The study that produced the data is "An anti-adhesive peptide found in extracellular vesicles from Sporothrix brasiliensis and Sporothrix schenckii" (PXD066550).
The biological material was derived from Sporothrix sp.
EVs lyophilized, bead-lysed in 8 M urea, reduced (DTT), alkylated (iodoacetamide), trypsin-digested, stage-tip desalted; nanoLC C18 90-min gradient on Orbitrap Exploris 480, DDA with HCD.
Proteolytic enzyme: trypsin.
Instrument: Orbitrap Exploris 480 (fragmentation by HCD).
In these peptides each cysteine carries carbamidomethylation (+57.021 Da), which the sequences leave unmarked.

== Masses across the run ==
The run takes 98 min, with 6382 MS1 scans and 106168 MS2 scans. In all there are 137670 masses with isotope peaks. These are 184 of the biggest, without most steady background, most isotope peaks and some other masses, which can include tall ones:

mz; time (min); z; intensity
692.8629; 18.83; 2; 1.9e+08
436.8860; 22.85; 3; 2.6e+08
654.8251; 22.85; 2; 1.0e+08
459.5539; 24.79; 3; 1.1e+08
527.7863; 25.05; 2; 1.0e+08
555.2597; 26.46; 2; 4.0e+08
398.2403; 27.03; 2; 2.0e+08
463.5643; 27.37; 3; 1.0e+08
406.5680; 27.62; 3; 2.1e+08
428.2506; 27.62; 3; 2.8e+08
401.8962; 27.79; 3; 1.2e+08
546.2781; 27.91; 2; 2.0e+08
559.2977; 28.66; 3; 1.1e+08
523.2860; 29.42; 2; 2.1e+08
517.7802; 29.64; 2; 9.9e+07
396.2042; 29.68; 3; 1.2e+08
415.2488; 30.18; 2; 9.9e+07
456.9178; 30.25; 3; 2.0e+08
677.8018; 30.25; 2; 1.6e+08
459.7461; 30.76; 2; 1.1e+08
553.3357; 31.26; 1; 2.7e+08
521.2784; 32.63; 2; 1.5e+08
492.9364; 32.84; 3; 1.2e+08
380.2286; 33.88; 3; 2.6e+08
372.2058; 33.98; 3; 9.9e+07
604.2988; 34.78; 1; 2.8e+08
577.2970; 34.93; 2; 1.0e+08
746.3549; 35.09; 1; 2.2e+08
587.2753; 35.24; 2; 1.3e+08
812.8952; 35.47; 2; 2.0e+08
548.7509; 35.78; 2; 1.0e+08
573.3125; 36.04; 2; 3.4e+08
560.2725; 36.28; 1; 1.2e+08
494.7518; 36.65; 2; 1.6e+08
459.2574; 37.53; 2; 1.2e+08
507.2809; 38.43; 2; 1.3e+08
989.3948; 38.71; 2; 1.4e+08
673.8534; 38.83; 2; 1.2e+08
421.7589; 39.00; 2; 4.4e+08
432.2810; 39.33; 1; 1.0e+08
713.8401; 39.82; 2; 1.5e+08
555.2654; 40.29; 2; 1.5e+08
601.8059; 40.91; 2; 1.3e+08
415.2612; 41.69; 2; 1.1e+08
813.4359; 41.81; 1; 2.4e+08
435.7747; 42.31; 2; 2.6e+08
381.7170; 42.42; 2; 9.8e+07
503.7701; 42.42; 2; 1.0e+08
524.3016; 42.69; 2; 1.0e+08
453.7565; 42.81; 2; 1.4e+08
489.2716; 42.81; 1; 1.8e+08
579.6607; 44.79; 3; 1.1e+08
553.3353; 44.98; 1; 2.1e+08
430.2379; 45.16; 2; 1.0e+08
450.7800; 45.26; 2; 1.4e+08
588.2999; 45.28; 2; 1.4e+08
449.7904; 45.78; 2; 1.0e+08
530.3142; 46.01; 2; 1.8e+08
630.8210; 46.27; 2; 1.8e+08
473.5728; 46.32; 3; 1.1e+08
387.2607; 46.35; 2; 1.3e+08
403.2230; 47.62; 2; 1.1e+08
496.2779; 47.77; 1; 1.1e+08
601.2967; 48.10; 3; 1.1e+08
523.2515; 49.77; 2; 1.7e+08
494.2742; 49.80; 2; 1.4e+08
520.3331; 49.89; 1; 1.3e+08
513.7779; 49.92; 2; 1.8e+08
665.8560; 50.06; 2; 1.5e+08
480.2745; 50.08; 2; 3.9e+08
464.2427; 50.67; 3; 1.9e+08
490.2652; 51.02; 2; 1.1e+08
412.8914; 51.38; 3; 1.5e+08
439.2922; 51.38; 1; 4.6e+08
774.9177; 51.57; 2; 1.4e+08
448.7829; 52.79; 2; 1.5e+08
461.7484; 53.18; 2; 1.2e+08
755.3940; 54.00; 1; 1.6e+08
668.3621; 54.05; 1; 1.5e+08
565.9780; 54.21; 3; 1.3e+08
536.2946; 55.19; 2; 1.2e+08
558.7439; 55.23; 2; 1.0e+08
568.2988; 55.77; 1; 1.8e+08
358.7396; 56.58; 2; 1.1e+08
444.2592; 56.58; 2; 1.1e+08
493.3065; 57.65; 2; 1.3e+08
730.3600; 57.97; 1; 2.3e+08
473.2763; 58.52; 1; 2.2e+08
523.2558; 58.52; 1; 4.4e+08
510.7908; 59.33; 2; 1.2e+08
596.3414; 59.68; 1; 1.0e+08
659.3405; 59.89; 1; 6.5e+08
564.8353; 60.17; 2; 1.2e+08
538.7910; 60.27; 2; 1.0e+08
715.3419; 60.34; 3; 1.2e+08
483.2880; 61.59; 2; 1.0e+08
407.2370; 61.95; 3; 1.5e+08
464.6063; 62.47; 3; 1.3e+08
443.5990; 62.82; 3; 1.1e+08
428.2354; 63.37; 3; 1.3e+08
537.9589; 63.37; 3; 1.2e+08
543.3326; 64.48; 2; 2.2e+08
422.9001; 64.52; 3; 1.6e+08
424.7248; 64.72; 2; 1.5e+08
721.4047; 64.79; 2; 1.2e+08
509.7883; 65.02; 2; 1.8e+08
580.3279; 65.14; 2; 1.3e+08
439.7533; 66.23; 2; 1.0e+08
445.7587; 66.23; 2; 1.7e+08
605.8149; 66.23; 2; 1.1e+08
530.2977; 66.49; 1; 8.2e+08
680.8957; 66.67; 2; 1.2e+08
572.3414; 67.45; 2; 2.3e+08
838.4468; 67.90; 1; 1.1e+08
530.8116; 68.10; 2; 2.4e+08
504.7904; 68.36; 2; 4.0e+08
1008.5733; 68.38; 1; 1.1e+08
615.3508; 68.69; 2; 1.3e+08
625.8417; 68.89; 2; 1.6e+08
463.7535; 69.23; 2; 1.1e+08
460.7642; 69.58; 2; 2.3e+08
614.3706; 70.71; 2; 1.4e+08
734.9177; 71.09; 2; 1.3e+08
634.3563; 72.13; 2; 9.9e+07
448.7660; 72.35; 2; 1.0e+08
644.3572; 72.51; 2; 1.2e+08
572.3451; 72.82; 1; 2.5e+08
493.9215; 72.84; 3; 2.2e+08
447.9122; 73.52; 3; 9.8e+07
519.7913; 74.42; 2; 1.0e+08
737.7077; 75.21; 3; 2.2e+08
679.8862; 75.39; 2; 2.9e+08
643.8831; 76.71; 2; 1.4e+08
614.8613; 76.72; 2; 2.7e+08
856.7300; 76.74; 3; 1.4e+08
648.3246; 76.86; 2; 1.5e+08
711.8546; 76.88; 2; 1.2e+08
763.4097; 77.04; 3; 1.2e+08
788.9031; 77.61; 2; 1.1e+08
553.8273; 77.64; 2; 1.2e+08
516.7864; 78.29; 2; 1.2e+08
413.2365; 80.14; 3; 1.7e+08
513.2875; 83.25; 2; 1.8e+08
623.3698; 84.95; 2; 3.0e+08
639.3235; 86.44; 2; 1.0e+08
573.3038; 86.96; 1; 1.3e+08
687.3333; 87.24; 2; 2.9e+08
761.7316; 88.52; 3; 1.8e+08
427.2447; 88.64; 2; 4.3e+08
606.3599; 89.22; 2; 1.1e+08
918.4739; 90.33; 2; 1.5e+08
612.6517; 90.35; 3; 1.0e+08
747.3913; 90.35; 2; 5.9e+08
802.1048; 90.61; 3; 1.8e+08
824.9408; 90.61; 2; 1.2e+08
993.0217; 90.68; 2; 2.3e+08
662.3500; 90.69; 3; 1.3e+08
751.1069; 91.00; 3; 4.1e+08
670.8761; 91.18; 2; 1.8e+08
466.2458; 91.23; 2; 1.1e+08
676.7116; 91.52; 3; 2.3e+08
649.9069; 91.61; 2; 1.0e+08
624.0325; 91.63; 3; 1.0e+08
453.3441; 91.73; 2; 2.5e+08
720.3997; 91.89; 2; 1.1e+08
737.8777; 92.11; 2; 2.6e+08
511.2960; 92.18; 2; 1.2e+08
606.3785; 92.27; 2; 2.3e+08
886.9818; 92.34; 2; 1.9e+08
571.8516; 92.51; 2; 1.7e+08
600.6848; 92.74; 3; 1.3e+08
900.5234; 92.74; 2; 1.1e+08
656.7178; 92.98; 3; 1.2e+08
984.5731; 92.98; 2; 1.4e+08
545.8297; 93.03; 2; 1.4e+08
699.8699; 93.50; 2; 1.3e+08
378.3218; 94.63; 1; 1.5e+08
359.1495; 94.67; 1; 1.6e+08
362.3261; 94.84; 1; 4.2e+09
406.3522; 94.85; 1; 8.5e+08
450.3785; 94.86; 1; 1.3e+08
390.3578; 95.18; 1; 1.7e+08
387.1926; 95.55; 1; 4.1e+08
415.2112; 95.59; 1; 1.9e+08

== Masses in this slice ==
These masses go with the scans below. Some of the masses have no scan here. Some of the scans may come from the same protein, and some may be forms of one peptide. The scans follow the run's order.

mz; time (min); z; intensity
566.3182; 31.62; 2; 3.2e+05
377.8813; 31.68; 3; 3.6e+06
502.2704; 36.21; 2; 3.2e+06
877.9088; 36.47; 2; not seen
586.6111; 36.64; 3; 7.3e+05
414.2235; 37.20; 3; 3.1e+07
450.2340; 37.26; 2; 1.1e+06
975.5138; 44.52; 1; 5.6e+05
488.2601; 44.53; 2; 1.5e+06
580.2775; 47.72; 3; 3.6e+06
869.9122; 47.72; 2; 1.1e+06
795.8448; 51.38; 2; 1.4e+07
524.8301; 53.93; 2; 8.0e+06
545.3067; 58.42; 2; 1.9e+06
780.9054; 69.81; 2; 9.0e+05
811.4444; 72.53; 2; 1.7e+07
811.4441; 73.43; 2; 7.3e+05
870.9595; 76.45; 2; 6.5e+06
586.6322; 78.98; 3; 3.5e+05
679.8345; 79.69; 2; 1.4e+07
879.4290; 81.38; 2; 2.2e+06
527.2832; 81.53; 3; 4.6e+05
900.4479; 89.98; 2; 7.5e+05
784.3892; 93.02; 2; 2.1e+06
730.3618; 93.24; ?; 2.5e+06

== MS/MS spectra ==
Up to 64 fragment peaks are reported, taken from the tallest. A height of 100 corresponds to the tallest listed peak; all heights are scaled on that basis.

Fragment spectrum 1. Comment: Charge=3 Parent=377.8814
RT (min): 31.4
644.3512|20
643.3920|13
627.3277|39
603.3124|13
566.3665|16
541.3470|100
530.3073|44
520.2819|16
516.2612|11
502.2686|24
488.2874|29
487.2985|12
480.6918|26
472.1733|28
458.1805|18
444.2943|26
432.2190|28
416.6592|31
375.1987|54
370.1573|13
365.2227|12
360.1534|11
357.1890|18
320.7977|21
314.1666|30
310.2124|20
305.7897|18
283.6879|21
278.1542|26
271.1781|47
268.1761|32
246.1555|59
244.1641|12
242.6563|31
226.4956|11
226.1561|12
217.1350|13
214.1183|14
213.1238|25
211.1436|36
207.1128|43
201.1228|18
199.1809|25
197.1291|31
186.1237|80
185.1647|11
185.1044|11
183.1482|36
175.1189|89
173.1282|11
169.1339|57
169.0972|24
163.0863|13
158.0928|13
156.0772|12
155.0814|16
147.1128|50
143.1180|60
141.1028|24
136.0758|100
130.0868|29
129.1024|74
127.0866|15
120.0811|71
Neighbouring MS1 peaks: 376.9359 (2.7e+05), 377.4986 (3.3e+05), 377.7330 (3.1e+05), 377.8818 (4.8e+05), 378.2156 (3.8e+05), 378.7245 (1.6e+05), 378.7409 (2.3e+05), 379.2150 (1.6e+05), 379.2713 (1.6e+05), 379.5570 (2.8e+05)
Best candidate: KRPFDLEAR [99%]
Source protein: Adenyl-nucleotide exchange factor sse1 (SSE1, A0ABP0B896, Sporothrix eucalyptigena)
Fragment ions:
- 120.0811: imm(F)
- 158.0928: y1-NH3
- 175.1189: y1
- 246.1555: y2
- 268.1761: b2-NH3
- 314.1666: b5-NH3^2+
- 357.1890: y3-H2O
- 360.1534: internal PFD
- 375.1987: y3
- 488.2874: y4
- 502.2686: y8^2+
- 603.3124: y5
- 627.3277: b5-NH3
- 644.3512: b5

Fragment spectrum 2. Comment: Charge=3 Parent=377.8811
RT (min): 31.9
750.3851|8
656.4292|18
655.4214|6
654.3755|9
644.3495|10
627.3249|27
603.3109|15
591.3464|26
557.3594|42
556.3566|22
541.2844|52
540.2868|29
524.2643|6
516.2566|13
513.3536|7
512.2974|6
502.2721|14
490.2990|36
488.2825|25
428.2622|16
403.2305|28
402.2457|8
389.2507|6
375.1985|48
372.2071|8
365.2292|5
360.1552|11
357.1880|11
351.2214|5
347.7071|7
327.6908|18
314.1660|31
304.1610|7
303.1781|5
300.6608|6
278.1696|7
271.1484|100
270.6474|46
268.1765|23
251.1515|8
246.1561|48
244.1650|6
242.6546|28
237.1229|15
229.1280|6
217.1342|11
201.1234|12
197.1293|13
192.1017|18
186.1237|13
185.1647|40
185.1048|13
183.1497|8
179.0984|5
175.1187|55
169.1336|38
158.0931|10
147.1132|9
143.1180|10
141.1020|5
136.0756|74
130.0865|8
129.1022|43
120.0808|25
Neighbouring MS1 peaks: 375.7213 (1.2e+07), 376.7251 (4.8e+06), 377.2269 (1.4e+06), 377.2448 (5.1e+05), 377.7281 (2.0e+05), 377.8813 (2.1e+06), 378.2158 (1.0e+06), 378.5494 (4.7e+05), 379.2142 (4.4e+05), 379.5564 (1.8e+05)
Same precursor as scan 1. Recurring here: that scan's b5, y1, y2, y3, y4, y5 and y8^2+.
Best candidate: KRPFDLEAR [99%]
Source protein: Adenyl-nucleotide exchange factor sse1 (SSE1, A0ABP0B896, Sporothrix eucalyptigena)
Fragment ions:
- 120.0808: imm(F)
- 158.0931: y1-NH3
- 175.1187: y1
- 179.0984: y3-H2O^2+
- 229.1280: y2-NH3
- 246.1561: y2
- 268.1765: b2-NH3
- 314.1660: b5-NH3^2+
- 357.1880: y3-H2O
- 360.1552: internal PFD
- 365.2292: b3-NH3
- 372.2071: p-NH3^3+
- 375.1985: y3
- 488.2825: y4
- 502.2721: y8^2+
- 512.2974: b4-NH3
- 516.2566: internal RPFD
- 603.3109: y5
- 627.3249: b5-NH3
- 644.3495: b5
- 750.3851: y6

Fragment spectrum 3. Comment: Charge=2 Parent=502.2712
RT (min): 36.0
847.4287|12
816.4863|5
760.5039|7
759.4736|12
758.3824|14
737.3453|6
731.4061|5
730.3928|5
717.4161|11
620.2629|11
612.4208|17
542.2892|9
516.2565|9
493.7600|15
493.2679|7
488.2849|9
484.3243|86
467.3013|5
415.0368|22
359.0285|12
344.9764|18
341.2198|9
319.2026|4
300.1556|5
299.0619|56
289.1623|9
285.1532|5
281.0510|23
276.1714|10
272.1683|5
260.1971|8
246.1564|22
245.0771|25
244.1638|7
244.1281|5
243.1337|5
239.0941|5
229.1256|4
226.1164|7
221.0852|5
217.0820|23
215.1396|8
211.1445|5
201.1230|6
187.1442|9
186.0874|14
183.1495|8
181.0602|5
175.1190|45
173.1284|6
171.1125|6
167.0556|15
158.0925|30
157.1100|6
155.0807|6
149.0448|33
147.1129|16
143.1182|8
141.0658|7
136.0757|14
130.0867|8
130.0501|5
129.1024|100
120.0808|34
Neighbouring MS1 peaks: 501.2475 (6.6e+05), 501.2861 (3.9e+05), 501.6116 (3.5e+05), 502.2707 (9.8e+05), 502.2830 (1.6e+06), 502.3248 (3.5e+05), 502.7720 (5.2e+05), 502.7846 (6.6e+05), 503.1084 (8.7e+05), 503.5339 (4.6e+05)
Compared with scan 2, the neutral mass is about 128.09 Da lighter. The peaks in common include that scan's y1, y2 and y4. Shifted by that mass: that scan's b5 to 516.2565 (b4 here).
Best candidate: RPFDLEAR [98%]
Source protein: Adenyl-nucleotide exchange factor sse1 (SSE1, A0ABP0B896, Sporothrix eucalyptigena)
Fragment ions:
- 120.0808: imm(F)
- 157.1100: y1-H2O
- 158.0925: y1-NH3
- 175.1190: y1
- 246.1564: y2
- 488.2849: y4
- 493.2679: p-H2O^2+
- 493.7600: p-NH3^2+
- 516.2565: b4
- 730.3928: a6
- 758.3824: b6
- 847.4287: y7

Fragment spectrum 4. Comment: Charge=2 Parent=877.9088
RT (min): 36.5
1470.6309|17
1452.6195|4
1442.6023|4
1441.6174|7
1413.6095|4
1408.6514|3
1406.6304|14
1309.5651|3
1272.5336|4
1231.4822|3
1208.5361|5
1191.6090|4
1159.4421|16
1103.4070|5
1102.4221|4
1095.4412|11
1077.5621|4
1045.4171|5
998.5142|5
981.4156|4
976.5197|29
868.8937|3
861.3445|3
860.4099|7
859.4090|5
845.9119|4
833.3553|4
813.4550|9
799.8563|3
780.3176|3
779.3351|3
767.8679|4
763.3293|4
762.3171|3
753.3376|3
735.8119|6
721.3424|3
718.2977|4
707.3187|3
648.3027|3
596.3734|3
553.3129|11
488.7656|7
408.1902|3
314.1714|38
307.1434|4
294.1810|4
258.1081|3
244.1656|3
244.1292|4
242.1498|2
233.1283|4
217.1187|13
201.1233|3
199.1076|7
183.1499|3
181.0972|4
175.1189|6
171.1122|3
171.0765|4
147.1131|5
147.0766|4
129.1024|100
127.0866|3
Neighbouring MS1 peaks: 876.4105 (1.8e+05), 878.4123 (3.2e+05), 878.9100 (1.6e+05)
Best candidate: GVKPTIGGPDDYM(ox)TCK [99%]
Source protein: Adenyl-nucleotide exchange factor sse1 (SSE1, A0ABP0B896, Sporothrix eucalyptigena)
Fragment ions:
- 129.1024: a2
- 147.1131: y1
- 307.1434: y2
- 408.1902: y3
- 596.3734: b6
- 718.2977: y5
- 735.8119: y13^2+
- 767.8679: y14-CH4SO^2+
- 799.8563: y14^2+
- 845.9119: p-CH4SO^2+
- 868.8937: p-H2O^2+
- 1045.4171: y8
- 1095.4412: y10-CH4SO
- 1102.4221: y9
- 1159.4421: y10
- 1272.5336: y11
- 1406.6304: y13-CH4SO
- 1452.6195: y13-H2O
- 1470.6309: y13

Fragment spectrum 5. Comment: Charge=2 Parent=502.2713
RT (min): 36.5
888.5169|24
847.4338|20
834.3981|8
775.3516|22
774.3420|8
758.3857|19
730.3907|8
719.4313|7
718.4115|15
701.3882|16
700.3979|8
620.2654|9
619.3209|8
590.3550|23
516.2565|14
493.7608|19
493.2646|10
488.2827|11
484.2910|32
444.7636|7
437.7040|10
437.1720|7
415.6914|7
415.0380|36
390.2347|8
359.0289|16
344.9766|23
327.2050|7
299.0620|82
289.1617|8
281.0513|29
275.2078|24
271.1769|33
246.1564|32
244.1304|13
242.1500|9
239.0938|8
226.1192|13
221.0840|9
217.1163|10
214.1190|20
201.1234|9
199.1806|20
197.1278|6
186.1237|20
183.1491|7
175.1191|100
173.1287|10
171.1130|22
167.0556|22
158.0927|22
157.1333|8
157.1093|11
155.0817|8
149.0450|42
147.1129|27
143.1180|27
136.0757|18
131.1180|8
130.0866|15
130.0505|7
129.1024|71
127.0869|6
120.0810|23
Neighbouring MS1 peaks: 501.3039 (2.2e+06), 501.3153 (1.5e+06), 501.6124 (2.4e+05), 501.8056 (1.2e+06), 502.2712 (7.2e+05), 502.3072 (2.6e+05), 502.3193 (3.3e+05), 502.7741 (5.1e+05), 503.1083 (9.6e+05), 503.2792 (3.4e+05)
The same precursor as scan 3. The peaks in common include that scan's b4, b6, y1, y2, y4 and y7.
Best candidate: RPFDLEAR [98%]
Source protein: Adenyl-nucleotide exchange factor sse1 (SSE1, A0ABP0B896, Sporothrix eucalyptigena)
Fragment ions:
- 120.0810: imm(F)
- 157.1093: y1-H2O
- 158.0927: y1-NH3
- 175.1191: y1
- 246.1564: y2
- 488.2827: y4
- 493.2646: p-H2O^2+
- 493.7608: p-NH3^2+
- 516.2565: b4
- 730.3907: a6
- 758.3857: b6
- 847.4338: y7

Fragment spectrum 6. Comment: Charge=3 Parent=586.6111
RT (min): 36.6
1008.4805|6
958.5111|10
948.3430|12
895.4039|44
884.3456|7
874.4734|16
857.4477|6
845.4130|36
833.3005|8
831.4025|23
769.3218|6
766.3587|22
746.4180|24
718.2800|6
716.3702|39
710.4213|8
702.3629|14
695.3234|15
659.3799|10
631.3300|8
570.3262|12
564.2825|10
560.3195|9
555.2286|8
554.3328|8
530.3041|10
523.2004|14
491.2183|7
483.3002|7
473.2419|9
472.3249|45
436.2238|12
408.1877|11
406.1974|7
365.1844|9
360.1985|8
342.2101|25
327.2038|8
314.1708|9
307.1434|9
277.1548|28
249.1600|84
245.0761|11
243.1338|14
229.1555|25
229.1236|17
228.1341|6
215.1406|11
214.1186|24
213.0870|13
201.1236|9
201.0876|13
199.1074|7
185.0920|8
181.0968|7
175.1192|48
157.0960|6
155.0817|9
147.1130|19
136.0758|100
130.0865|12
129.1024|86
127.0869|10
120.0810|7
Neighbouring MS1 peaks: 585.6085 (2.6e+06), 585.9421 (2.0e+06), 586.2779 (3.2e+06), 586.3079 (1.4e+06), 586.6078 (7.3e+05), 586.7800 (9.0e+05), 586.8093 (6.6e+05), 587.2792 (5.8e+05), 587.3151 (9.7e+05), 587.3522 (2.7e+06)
Best candidate: GVKPTIGGPDDYM(ox)TCK picked at isotope +3 [99%]
Source protein: Adenyl-nucleotide exchange factor sse1 (SSE1, A0ABP0B896, Sporothrix eucalyptigena)
Fragment ions:
- 129.1024: a2
- 130.0865: y1-NH3
- 136.0758: imm(Y)
- 147.1130: y1
- 157.0960: b2
- 228.1341: internal IGG
- 307.1434: y2
- 327.2038: b7^2+
- 408.1877: y3
- 483.3002: b5
- 523.2004: y8^2+
- 555.2286: y4
- 710.4213: b8
- 718.2800: y5
- 769.3218: y6-CH4SO
- 833.3005: y6
- 884.3456: y7-CH4SO
- 948.3430: y7

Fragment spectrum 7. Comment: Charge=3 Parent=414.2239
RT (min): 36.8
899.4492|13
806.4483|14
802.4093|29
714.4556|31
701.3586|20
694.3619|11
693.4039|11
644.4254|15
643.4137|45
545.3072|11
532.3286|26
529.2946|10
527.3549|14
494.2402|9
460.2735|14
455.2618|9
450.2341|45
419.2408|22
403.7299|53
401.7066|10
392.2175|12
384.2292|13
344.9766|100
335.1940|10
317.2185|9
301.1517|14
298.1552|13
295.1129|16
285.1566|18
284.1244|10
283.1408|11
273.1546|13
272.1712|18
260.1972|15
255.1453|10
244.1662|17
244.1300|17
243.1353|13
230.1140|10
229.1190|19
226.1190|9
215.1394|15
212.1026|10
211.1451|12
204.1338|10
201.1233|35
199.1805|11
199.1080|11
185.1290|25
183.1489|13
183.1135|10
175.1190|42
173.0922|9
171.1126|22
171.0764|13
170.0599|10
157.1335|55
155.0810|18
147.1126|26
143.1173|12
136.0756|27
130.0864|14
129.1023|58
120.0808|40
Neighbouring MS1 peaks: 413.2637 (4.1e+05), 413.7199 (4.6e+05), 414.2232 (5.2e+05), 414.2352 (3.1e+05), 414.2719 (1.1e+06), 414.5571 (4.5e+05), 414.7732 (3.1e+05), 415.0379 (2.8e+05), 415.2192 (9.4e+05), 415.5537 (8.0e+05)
Best candidate: LDLPTGDEKPR [99%]
Source protein: Adenyl-nucleotide exchange factor sse1 (SSE1, A0ABP0B896, Sporothrix eucalyptigena)
Fragment ions:
- 175.1190: y1
- 201.1233: a2
- 229.1190: b2
- 255.1453: y2-NH3
- 272.1712: y2
- 401.7066: y7^2+
- 450.2341: y8^2+
- 701.3586: y6
- 802.4093: y7
- 899.4492: y8

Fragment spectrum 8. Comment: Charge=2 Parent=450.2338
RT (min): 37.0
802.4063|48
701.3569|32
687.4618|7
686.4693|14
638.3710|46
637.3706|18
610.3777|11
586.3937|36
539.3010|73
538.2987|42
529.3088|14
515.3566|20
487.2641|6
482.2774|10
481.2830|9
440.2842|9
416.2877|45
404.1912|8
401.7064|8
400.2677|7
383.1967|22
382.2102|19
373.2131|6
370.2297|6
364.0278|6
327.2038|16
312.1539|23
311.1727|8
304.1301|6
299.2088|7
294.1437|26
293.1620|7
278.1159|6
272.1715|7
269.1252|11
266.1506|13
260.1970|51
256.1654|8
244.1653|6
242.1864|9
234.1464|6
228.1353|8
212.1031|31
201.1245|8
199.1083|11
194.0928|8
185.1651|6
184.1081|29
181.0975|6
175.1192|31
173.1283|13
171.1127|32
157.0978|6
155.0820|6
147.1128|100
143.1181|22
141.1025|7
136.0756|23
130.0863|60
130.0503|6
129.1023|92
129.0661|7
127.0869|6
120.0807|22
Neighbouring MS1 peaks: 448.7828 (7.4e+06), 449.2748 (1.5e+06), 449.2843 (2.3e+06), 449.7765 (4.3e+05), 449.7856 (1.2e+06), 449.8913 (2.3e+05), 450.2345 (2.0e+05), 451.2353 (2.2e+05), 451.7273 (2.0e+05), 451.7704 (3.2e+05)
Relative to scan 7, this peptide measures about 341.20 Da lighter. Shared peaks include scan 7's y1, y2, y6, y7 and y7^2+.
Best candidate: PTGDEKPR [99%]
Source protein: Adenyl-nucleotide exchange factor sse1 (SSE1, A0ABP0B896, Sporothrix eucalyptigena)
Fragment ions:
- 171.1127: a2
- 175.1192: y1
- 181.0975: b2-H2O
- 199.1083: b2
- 228.1353: a3
- 272.1715: y2
- 400.2677: y3
- 401.7064: y7^2+
- 529.3088: y4
- 701.3569: y6
- 802.4063: y7

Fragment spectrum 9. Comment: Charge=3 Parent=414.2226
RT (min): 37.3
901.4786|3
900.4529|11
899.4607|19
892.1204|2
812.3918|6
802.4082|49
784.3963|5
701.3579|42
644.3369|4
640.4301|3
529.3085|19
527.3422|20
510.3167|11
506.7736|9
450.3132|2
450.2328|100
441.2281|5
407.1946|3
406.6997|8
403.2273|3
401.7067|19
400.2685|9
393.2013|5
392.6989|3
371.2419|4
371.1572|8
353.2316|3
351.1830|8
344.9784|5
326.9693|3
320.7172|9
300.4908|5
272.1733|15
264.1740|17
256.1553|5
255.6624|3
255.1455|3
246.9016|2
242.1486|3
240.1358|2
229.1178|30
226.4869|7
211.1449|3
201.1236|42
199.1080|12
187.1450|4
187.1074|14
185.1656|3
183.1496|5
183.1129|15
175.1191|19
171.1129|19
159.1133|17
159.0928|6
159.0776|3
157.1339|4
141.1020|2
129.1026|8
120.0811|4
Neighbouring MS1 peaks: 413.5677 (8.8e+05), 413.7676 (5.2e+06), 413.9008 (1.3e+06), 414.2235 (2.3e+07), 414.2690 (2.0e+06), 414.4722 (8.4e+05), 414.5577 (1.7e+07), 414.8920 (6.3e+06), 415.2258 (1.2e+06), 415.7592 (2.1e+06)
Same precursor as scan 7. The peaks in common include scan 7's b2, y1, y2, y6, y7, y7^2+, y8 and y8^2+.
Best candidate: LDLPTGDEKPR [99%]
Source protein: Adenyl-nucleotide exchange factor sse1 (SSE1, A0ABP0B896, Sporothrix eucalyptigena)
Fragment ions:
- 159.0776: internal TG
- 171.1129: internal PT-CO
- 175.1191: y1
- 183.1496: internal LP-CO
- 199.1080: internal PT
- 201.1236: a2
- 211.1449: internal LP
- 229.1178: b2
- 255.1455: y2-NH3
- 256.1553: y4-H2O^2+
- 272.1733: y2
- 300.4908: y8^3+
- 351.1830: y6^2+
- 371.1572: internal PTGD
- 392.6989: y7-H2O^2+
- 400.2685: y3
- 401.7067: y7^2+
- 441.2281: y8-H2O^2+
- 450.2328: y8^2+
- 506.7736: y9^2+
- 529.3085: y4
- 644.3369: y5
- 701.3579: y6
- 784.3963: y7-H2O
- 802.4082: y7
- 899.4607: y8

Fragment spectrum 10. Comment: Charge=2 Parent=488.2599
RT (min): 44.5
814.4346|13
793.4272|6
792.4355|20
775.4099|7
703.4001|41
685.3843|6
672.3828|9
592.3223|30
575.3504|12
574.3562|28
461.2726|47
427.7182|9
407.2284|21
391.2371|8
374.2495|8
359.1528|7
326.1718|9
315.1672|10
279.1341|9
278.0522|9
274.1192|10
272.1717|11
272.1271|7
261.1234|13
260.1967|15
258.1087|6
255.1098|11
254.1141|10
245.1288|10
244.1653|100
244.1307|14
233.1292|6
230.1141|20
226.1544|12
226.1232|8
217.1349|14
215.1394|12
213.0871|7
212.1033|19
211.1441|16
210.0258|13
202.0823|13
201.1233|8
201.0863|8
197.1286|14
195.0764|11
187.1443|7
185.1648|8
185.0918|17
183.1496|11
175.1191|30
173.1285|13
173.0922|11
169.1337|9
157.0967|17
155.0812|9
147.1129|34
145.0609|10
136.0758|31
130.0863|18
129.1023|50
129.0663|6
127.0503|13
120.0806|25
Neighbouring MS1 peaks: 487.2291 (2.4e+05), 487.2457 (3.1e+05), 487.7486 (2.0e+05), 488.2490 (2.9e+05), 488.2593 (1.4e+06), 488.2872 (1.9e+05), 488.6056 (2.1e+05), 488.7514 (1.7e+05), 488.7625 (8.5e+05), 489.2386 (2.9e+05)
Best candidate: (carb)-TQEISNLK [90%]
Source protein: Adenyl-nucleotide exchange factor sse1 (SSE1, A0ABP0B896, Sporothrix eucalyptigena)
Fragment ions:
- 129.1023: y1-H2O
- 130.0863: y1-NH3
- 145.0609: b1
- 147.1129: y1
- 255.1098: b2-H2O
- 260.1967: y2
- 315.1672: internal ISN
- 407.2284: y7-H2O^2+
- 461.2726: y4
- 574.3562: y5
- 685.3843: y6-H2O
- 703.4001: y6
- 814.4346: y7-NH3

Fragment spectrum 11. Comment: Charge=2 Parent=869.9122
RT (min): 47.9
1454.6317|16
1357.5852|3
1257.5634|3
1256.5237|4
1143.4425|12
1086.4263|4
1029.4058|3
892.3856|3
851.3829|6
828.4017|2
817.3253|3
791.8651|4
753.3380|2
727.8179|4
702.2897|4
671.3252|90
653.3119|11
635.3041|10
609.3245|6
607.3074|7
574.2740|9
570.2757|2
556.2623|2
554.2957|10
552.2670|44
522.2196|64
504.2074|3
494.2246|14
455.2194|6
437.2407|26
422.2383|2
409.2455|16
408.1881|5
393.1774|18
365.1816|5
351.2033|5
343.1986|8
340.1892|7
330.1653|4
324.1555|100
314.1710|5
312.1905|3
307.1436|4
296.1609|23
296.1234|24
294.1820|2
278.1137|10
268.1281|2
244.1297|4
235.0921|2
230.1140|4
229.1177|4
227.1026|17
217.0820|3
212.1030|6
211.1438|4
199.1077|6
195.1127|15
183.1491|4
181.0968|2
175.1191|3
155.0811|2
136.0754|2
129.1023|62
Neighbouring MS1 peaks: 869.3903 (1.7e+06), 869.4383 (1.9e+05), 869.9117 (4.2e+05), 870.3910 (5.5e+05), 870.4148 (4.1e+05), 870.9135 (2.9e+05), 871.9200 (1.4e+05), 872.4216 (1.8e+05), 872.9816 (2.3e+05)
Against scan 4, this peptide measures about 15.99 Da lighter. Shared peaks include that scan's y2 and y3. Shifted by that mass: that scan's y5 to 702.2897, y8 to 1029.4058, y9 to 1086.4263, y10 to 1143.4425, y11 to 1256.5237.
Best candidate: GVKPTIGGPDDYMTCK [99%]
Source protein: Adenyl-nucleotide exchange factor sse1 (SSE1, A0ABP0B896, Sporothrix eucalyptigena)
Fragment ions:
- 129.1023: a2
- 136.0754: imm(Y)
- 307.1436: y2
- 408.1881: y3
- 702.2897: y5
- 727.8179: y13^2+
- 791.8651: y14^2+
- 817.3253: y6
- 1029.4058: y8
- 1086.4263: y9
- 1143.4425: y10
- 1256.5237: y11
- 1357.5852: y12
- 1454.6317: y13

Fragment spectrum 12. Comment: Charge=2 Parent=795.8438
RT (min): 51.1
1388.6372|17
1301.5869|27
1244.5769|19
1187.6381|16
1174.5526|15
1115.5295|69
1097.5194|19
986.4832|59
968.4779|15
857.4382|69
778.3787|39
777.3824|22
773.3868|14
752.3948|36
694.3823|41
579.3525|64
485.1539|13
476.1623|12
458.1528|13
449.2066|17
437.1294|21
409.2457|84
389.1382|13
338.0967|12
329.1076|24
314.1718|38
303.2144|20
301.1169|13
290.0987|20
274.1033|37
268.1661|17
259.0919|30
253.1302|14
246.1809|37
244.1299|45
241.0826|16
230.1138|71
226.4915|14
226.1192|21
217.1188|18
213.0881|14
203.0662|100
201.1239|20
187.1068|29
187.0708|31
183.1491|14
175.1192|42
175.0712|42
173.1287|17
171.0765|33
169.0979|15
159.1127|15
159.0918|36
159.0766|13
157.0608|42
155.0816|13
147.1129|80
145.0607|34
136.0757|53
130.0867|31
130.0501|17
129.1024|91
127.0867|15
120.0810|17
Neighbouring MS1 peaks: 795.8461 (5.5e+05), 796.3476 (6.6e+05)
Best candidate: none found

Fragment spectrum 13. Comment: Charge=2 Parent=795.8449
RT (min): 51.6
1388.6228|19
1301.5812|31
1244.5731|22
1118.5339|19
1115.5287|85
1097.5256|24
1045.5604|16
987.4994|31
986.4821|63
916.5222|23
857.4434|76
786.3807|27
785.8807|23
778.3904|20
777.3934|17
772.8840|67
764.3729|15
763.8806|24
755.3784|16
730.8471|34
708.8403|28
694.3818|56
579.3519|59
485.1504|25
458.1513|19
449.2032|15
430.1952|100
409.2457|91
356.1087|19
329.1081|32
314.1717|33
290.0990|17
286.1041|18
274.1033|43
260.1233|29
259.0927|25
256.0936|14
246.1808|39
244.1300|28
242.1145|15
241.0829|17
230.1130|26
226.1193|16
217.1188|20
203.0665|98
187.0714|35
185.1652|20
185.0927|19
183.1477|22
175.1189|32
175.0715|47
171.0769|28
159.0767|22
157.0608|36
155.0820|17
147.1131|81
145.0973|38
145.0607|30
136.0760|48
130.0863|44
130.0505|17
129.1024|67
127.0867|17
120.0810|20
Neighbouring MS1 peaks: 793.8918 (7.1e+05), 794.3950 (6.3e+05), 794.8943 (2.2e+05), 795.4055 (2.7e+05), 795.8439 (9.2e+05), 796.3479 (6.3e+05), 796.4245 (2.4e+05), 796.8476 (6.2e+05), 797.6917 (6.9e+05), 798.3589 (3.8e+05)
Best candidate: no confident match

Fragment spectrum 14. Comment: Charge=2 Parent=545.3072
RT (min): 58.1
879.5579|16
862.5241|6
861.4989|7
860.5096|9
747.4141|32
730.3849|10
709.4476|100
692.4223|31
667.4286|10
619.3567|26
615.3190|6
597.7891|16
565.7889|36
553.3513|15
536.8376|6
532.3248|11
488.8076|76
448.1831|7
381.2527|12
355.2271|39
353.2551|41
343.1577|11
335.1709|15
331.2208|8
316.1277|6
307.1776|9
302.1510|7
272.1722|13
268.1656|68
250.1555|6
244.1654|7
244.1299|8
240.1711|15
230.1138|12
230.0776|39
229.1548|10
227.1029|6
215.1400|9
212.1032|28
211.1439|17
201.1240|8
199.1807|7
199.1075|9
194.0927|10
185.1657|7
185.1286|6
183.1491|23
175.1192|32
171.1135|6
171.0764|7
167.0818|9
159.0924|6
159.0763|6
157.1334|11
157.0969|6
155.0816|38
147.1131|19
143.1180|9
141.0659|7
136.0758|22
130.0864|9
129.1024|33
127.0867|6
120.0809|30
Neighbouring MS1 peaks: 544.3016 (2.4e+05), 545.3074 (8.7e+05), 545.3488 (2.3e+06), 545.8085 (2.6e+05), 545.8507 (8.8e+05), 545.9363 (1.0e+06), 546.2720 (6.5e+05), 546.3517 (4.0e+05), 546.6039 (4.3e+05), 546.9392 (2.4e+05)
Best candidate: ASALQSPIFR [99%]
Source protein: Adenyl-nucleotide exchange factor sse1 (SSE1, A0ABP0B896, Sporothrix eucalyptigena)
Fragment ions:
- 120.0809: imm(F)
- 141.0659: b2-H2O
- 159.0763: b2
- 175.1192: y1
- 212.1032: b3-H2O
- 230.1138: b3
- 532.3248: y4
- 619.3567: y5
- 730.3849: y6-NH3
- 747.4141: y6

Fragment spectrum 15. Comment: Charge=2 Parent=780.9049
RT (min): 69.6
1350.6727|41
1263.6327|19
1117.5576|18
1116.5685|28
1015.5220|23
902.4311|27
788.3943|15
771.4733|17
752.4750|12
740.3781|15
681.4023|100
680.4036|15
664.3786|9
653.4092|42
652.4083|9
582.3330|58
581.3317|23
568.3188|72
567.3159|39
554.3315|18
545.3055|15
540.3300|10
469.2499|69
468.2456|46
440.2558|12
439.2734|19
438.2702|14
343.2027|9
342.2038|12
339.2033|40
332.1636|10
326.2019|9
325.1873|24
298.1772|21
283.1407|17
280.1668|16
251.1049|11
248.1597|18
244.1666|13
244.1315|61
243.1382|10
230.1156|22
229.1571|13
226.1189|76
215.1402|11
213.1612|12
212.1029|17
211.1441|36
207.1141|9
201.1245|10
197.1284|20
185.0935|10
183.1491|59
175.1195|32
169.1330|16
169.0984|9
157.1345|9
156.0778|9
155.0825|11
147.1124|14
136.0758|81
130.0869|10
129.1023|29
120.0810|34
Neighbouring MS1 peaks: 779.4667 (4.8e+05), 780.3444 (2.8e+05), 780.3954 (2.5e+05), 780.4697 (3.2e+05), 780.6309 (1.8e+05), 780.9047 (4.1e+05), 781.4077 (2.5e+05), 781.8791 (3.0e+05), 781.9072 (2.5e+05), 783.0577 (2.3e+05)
Best candidate: PLSFTLNQDEAVAR [99%]
Source protein: Adenyl-nucleotide exchange factor sse1 (SSE1, A0ABP0B896, Sporothrix eucalyptigena)
Fragment ions:
- 120.0810: imm(F)
- 175.1195: y1
- 183.1491: a2
- 211.1441: b2
- 280.1668: b3-H2O
- 298.1772: b3
- 545.3055: y5
- 788.3943: y7
- 902.4311: y8
- 1015.5220: y9
- 1116.5685: y10
- 1263.6327: y11
- 1350.6727: y12

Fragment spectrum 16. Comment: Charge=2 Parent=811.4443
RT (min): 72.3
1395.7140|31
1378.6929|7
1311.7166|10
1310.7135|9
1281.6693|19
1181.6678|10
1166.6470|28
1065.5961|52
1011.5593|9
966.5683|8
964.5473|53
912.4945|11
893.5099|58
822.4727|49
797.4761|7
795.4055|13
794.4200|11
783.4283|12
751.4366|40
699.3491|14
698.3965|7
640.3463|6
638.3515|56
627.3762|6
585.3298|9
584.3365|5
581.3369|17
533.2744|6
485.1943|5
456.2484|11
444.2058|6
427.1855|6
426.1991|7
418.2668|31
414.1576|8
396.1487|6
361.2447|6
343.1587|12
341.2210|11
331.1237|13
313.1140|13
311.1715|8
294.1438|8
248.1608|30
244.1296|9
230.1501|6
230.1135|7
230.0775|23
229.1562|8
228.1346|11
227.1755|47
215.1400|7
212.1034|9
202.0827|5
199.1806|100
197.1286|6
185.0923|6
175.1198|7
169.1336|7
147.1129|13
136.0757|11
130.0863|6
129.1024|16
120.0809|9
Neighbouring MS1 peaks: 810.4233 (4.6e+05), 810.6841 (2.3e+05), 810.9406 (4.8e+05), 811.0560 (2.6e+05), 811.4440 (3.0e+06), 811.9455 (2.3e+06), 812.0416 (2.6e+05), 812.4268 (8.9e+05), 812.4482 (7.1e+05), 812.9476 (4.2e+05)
Best candidate: LLNDTTAAALGYGITK [99%]
Source protein: Adenyl-nucleotide exchange factor sse1 (SSE1, A0ABP0B896, Sporothrix eucalyptigena)
Fragment ions:
- 129.1024: y1-H2O
- 130.0863: y1-NH3
- 136.0757: imm(Y)
- 147.1129: y1
- 197.1286: internal IT-H2O
- 199.1806: a2
- 202.0827: internal ND-CO
- 215.1400: internal IT
- 227.1755: b2
- 228.1346: internal LN
- 230.0775: internal ND
- 230.1501: y2-H2O
- 244.1296: internal TAA
- 248.1608: y2
- 313.1140: internal NDT-H2O
- 331.1237: internal NDT
- 341.2210: b3
- 343.1587: internal LND
- 361.2447: y3
- 418.2668: y4
- 444.2058: internal LNDT
- 456.2484: b4
- 638.3515: y6
- 751.4366: y7
- 822.4727: y8
- 893.5099: y9
- 964.5473: y10
- 1065.5961: y11
- 1166.6470: y12
- 1281.6693: y13
- 1378.6929: y14-NH3
- 1395.7140: y14

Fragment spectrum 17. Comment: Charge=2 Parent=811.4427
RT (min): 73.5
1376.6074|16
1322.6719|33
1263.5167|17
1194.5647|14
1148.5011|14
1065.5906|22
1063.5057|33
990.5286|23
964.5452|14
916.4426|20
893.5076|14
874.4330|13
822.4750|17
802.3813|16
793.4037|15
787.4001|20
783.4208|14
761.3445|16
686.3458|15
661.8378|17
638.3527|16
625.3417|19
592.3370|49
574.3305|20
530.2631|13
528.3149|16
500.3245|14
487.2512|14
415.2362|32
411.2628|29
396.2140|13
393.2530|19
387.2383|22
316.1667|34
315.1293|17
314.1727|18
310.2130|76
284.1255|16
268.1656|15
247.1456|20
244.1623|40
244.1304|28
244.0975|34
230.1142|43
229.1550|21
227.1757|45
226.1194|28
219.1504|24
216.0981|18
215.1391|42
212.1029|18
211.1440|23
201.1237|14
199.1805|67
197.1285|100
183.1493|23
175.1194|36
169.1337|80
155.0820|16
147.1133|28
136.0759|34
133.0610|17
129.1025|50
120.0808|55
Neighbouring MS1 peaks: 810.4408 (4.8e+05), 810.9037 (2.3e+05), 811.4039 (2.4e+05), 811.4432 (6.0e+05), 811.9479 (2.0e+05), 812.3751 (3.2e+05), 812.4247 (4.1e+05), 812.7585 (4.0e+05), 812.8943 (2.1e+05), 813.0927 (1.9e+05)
The same precursor as scan 16. Recurring here: that scan's b2, y1, y6, y8, y9, y10 and y11.
Best candidate: LLNDTTAAALGYGITK [90%]
Source protein: Adenyl-nucleotide exchange factor sse1 (SSE1, A0ABP0B896, Sporothrix eucalyptigena)
Fragment ions:
- 129.1025: y1-H2O
- 136.0759: imm(Y)
- 147.1133: y1
- 199.1805: a2
- 227.1757: b2
- 638.3527: y6
- 822.4750: y8
- 893.5076: y9
- 964.5452: y10
- 1065.5906: y11

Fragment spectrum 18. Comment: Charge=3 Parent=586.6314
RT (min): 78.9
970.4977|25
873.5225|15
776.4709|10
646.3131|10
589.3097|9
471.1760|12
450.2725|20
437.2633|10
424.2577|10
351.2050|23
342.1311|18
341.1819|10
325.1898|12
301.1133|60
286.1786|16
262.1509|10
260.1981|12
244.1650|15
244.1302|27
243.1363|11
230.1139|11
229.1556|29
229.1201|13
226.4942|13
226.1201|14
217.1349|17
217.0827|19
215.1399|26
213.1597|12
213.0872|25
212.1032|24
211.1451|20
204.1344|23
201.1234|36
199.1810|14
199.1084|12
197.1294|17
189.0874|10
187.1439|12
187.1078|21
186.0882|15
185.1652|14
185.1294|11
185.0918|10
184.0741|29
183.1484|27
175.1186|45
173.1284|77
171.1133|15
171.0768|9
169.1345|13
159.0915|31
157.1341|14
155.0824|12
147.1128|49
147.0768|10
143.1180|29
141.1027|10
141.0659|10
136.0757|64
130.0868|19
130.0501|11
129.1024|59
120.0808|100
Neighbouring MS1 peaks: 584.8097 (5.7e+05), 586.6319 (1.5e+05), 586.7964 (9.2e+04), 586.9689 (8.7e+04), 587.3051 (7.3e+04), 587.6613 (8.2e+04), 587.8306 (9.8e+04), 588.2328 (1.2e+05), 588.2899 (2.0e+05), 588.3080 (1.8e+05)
Best candidate: ANDIPDEEPNLVVFGK picked at isotope +1 [99%]
Source protein: Adenyl-nucleotide exchange factor sse1 (SSE1, A0ABP0B896, Sporothrix eucalyptigena)
Fragment ions:
- 120.0808: imm(F)
- 129.1024: y1-H2O
- 130.0868: y1-NH3
- 147.1128: y1
- 186.0882: b2
- 187.1078: y2-NH3
- 204.1344: y2
- 301.1133: b3
- 325.1898: internal PNL
- 342.1311: internal PDE
- 351.2050: y3
- 424.2577: internal PNLV
- 437.2633: y8^2+
- 450.2725: y4
- 471.1760: internal PDEE
- 776.4709: y7
- 873.5225: y8

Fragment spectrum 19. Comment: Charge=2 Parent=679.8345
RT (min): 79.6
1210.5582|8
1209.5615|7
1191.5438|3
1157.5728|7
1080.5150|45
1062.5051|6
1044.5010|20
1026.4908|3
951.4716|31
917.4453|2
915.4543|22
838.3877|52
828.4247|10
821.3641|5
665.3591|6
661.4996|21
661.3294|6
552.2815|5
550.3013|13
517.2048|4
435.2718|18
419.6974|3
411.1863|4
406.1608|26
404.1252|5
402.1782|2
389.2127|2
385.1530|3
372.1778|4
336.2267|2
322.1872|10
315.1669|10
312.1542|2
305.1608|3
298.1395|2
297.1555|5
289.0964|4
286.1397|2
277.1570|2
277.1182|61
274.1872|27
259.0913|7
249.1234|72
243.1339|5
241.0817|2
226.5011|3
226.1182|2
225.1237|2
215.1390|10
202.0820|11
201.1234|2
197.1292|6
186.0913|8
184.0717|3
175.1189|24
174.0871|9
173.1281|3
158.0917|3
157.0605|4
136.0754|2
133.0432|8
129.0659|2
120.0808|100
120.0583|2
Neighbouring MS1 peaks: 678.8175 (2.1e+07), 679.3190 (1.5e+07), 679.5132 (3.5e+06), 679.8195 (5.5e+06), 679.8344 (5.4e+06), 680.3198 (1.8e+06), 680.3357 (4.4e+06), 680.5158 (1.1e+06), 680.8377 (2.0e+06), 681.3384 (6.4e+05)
Best candidate: NSLESYIYDVR [99%]
Source protein: Adenyl-nucleotide exchange factor sse1 (SSE1, A0ABP0B896, Sporothrix eucalyptigena)
Fragment ions:
- 136.0754: imm(Y)
- 158.0917: y1-NH3
- 174.0871: a2
- 175.1189: y1
- 184.0717: b2-H2O
- 202.0820: b2
- 274.1872: y2
- 297.1555: b3-H2O
- 298.1395: b3-NH3
- 315.1669: b3
- 389.2127: y3
- 552.2815: y4
- 665.3591: y5
- 828.4247: y6
- 915.4543: y7
- 1026.4908: y8-H2O
- 1044.5010: y8
- 1157.5728: y9

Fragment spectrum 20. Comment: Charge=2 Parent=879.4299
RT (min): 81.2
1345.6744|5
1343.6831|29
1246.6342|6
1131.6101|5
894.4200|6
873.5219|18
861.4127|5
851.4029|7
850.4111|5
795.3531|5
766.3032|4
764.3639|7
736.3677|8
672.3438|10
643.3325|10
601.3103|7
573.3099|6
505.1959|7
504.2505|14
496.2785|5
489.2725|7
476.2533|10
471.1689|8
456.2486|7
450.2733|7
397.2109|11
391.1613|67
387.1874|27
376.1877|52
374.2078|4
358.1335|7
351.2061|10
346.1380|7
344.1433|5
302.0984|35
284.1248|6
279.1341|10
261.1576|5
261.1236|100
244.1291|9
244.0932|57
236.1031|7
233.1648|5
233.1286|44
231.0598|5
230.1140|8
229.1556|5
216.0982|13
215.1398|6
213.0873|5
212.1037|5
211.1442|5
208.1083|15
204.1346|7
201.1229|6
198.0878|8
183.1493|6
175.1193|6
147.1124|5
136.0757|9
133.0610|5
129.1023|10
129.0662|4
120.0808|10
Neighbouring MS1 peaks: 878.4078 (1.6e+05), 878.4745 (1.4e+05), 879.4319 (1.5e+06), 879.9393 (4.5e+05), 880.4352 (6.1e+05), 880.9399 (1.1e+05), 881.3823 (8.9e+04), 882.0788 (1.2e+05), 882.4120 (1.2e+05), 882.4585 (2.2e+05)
Best candidate: AN(deam)DIPDEEPNLVVFGK [90%]
Source protein: Adenyl-nucleotide exchange factor sse1 (SSE1, A0ABP0B896, Sporothrix eucalyptigena)
Fragment ions:
- 120.0808: imm(F)
- 129.1023: y1-H2O
- 147.1124: y1
- 204.1346: y2
- 302.0984: b3
- 351.2061: y3
- 450.2733: y4
- 672.3438: y12^2+
- 873.5219: y8
- 1131.6101: y10
- 1246.6342: y11
- 1343.6831: y12

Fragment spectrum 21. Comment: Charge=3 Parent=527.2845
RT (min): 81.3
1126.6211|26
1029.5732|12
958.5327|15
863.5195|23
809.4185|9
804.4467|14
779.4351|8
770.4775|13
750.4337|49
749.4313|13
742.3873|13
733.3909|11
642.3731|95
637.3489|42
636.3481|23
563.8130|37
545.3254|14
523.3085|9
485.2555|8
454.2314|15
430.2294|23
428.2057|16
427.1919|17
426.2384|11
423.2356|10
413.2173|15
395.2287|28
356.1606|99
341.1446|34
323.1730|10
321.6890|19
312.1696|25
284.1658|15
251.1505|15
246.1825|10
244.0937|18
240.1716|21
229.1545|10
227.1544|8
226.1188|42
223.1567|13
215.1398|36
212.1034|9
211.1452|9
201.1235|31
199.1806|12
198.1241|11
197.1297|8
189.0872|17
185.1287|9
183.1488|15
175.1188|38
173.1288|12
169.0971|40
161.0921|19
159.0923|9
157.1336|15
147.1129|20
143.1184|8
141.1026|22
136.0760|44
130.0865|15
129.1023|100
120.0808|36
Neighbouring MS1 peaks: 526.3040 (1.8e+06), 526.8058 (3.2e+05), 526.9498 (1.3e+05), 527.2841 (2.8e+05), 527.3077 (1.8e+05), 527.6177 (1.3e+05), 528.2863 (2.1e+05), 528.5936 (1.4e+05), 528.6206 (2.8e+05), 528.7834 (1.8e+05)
Best candidate: PQDIPAGMKPWIAR [99%]
Source protein: Adenyl-nucleotide exchange factor sse1 (SSE1, A0ABP0B896, Sporothrix eucalyptigena)
Fragment ions:
- 159.0923: imm(W)
- 175.1188: y1
- 198.1241: a2
- 226.1188: b2
- 321.6890: y5^2+
- 341.1446: b3
- 426.2384: a4
- 454.2314: b4
- 485.2555: internal PAGMK
- 545.3254: y4
- 563.8130: y10^2+
- 642.3731: y5
- 733.3909: y13-NH3^2+
- 770.4775: y6
- 958.5327: y8
- 1029.5732: y9
- 1126.6211: y10

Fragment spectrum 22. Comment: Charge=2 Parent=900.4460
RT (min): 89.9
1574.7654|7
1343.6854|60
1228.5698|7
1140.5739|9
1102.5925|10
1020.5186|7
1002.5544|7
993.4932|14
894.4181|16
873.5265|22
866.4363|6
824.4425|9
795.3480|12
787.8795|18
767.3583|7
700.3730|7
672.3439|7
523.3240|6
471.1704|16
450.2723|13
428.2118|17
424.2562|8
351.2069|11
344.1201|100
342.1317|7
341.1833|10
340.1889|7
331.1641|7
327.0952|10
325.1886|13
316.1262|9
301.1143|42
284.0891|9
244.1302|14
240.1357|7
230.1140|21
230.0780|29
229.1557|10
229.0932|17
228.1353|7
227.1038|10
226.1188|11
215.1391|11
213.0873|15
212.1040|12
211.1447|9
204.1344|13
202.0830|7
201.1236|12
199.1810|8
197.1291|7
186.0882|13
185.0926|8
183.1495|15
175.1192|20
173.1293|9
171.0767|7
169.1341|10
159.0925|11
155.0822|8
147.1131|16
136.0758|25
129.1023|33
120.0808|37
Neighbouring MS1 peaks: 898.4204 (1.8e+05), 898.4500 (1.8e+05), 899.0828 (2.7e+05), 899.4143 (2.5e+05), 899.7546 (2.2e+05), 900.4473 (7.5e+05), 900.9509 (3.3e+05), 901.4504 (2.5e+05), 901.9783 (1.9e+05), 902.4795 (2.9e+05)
Relative to scan 20, this peptide measures about 42.03 Da heavier. The peaks in common include scan 20's y1, y2, y3, y4, y8, y12 and y12^2+.
Best candidate: (carb)-ANDIPDEEPNLVVFGK [80%]
Source protein: Adenyl-nucleotide exchange factor sse1 (SSE1, A0ABP0B896, Sporothrix eucalyptigena), if the peptide is right
Fragment ions:
- 120.0808: imm(F)
- 129.1023: y1-H2O
- 147.1131: y1
- 204.1344: y2
- 229.0932: b2
- 316.1262: a3
- 325.1886: internal PNL
- 327.0952: b3-NH3
- 342.1317: internal PDE
- 344.1201: b3
- 351.2069: y3
- 424.2562: internal PNLV
- 450.2723: y4
- 471.1704: internal PDEE
- 523.3240: internal PNLVV
- 672.3439: y12^2+
- 873.5265: y8
- 1002.5544: y9
- 1343.6854: y12

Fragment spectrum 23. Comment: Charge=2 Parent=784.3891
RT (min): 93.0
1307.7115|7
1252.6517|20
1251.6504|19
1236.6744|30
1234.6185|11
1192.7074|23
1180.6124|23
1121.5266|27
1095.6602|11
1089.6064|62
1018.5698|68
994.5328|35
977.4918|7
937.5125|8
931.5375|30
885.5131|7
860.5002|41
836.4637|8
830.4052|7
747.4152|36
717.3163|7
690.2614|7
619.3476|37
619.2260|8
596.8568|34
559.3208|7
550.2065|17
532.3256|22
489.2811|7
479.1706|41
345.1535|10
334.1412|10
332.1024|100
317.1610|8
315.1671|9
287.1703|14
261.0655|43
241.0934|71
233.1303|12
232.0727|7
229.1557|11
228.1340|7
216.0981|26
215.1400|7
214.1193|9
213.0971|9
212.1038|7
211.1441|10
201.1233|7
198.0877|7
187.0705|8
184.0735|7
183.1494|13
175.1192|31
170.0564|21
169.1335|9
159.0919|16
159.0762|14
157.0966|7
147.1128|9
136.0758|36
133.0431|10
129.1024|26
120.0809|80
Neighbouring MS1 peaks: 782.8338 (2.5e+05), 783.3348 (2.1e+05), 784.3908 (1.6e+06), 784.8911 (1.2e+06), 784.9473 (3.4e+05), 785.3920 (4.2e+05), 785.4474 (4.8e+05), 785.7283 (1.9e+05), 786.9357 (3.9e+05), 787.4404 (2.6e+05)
Compared with scan 14, this peptide measures about 478.16 Da heavier. Recurring here: scan 14's y1, y4 and y6.
Best candidate: (carb)-GCAFASALQSPIFR [90%]
Source protein: Adenyl-nucleotide exchange factor sse1 (SSE1, A0ABP0B896, Sporothrix eucalyptigena)
Fragment ions:
- 120.0809: imm(F)
- 133.0431: imm(C(cam))
- 159.0762: internal AS
- 175.1192: y1
- 183.1494: internal PI-CO
- 198.0877: internal QS-H2O
- 211.1441: internal PI
- 216.0981: internal QS
- 261.0655: b2
- 332.1024: b3
- 479.1706: b4
- 532.3256: y4
- 550.2065: b5
- 619.2260: b6-H2O
- 690.2614: b7-H2O
- 747.4152: y6
- 860.5002: y7
- 931.5375: y8
- 1018.5698: y9
- 1089.6064: y10
- 1236.6744: y11
- 1307.7115: y12

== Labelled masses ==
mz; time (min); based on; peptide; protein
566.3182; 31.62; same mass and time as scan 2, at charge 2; KRPFDLEAR; SSE1
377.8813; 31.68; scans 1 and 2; KRPFDLEAR; SSE1
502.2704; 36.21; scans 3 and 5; RPFDLEAR; SSE1
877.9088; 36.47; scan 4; GVKPTIGGPDDYM(ox)TCK; SSE1
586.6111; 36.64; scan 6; GVKPTIGGPDDYM(ox)TCK picked at isotope +3; SSE1
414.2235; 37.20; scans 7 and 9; LDLPTGDEKPR; SSE1
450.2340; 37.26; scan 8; PTGDEKPR; SSE1
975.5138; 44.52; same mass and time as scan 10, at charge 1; (carb)-TQEISNLK; SSE1
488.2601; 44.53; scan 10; (carb)-TQEISNLK; SSE1
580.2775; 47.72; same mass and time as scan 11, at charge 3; GVKPTIGGPDDYMTCK; SSE1
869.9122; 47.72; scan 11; GVKPTIGGPDDYMTCK; SSE1
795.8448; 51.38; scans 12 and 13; not assigned; -
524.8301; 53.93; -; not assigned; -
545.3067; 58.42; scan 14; ASALQSPIFR; SSE1
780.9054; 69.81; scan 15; PLSFTLNQDEAVAR; SSE1
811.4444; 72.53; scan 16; LLNDTTAAALGYGITK; SSE1
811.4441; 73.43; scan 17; LLNDTTAAALGYGITK; SSE1
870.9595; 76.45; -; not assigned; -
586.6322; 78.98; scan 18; ANDIPDEEPNLVVFGK picked at isotope +1; SSE1
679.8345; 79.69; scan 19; NSLESYIYDVR; SSE1
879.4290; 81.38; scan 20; AN(deam)DIPDEEPNLVVFGK; SSE1
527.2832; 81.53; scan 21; PQDIPAGMKPWIAR; SSE1
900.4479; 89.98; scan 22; (carb)-ANDIPDEEPNLVVFGK (uncertain); SSE1, if the peptide is right
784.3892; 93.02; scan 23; (carb)-GCAFASALQSPIFR; SSE1
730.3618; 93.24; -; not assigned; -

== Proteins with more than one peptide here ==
- Scans 1, 2, 3, 4, 5, 6, 7, 8, 9, 10, 11, 14, 15, 16, 17, 18, 19, 20, 21 and 23: 13 peptides of Adenyl-nucleotide exchange factor sse1 (SSE1, A0ABP0B896, Sporothrix eucalyptigena). These scans cover residues 54-61, 169-195, 361-388, 409-424, 439-447, 451-464, 469-484 and 591-601 of its 731 residues. Scan 22 may belong here too.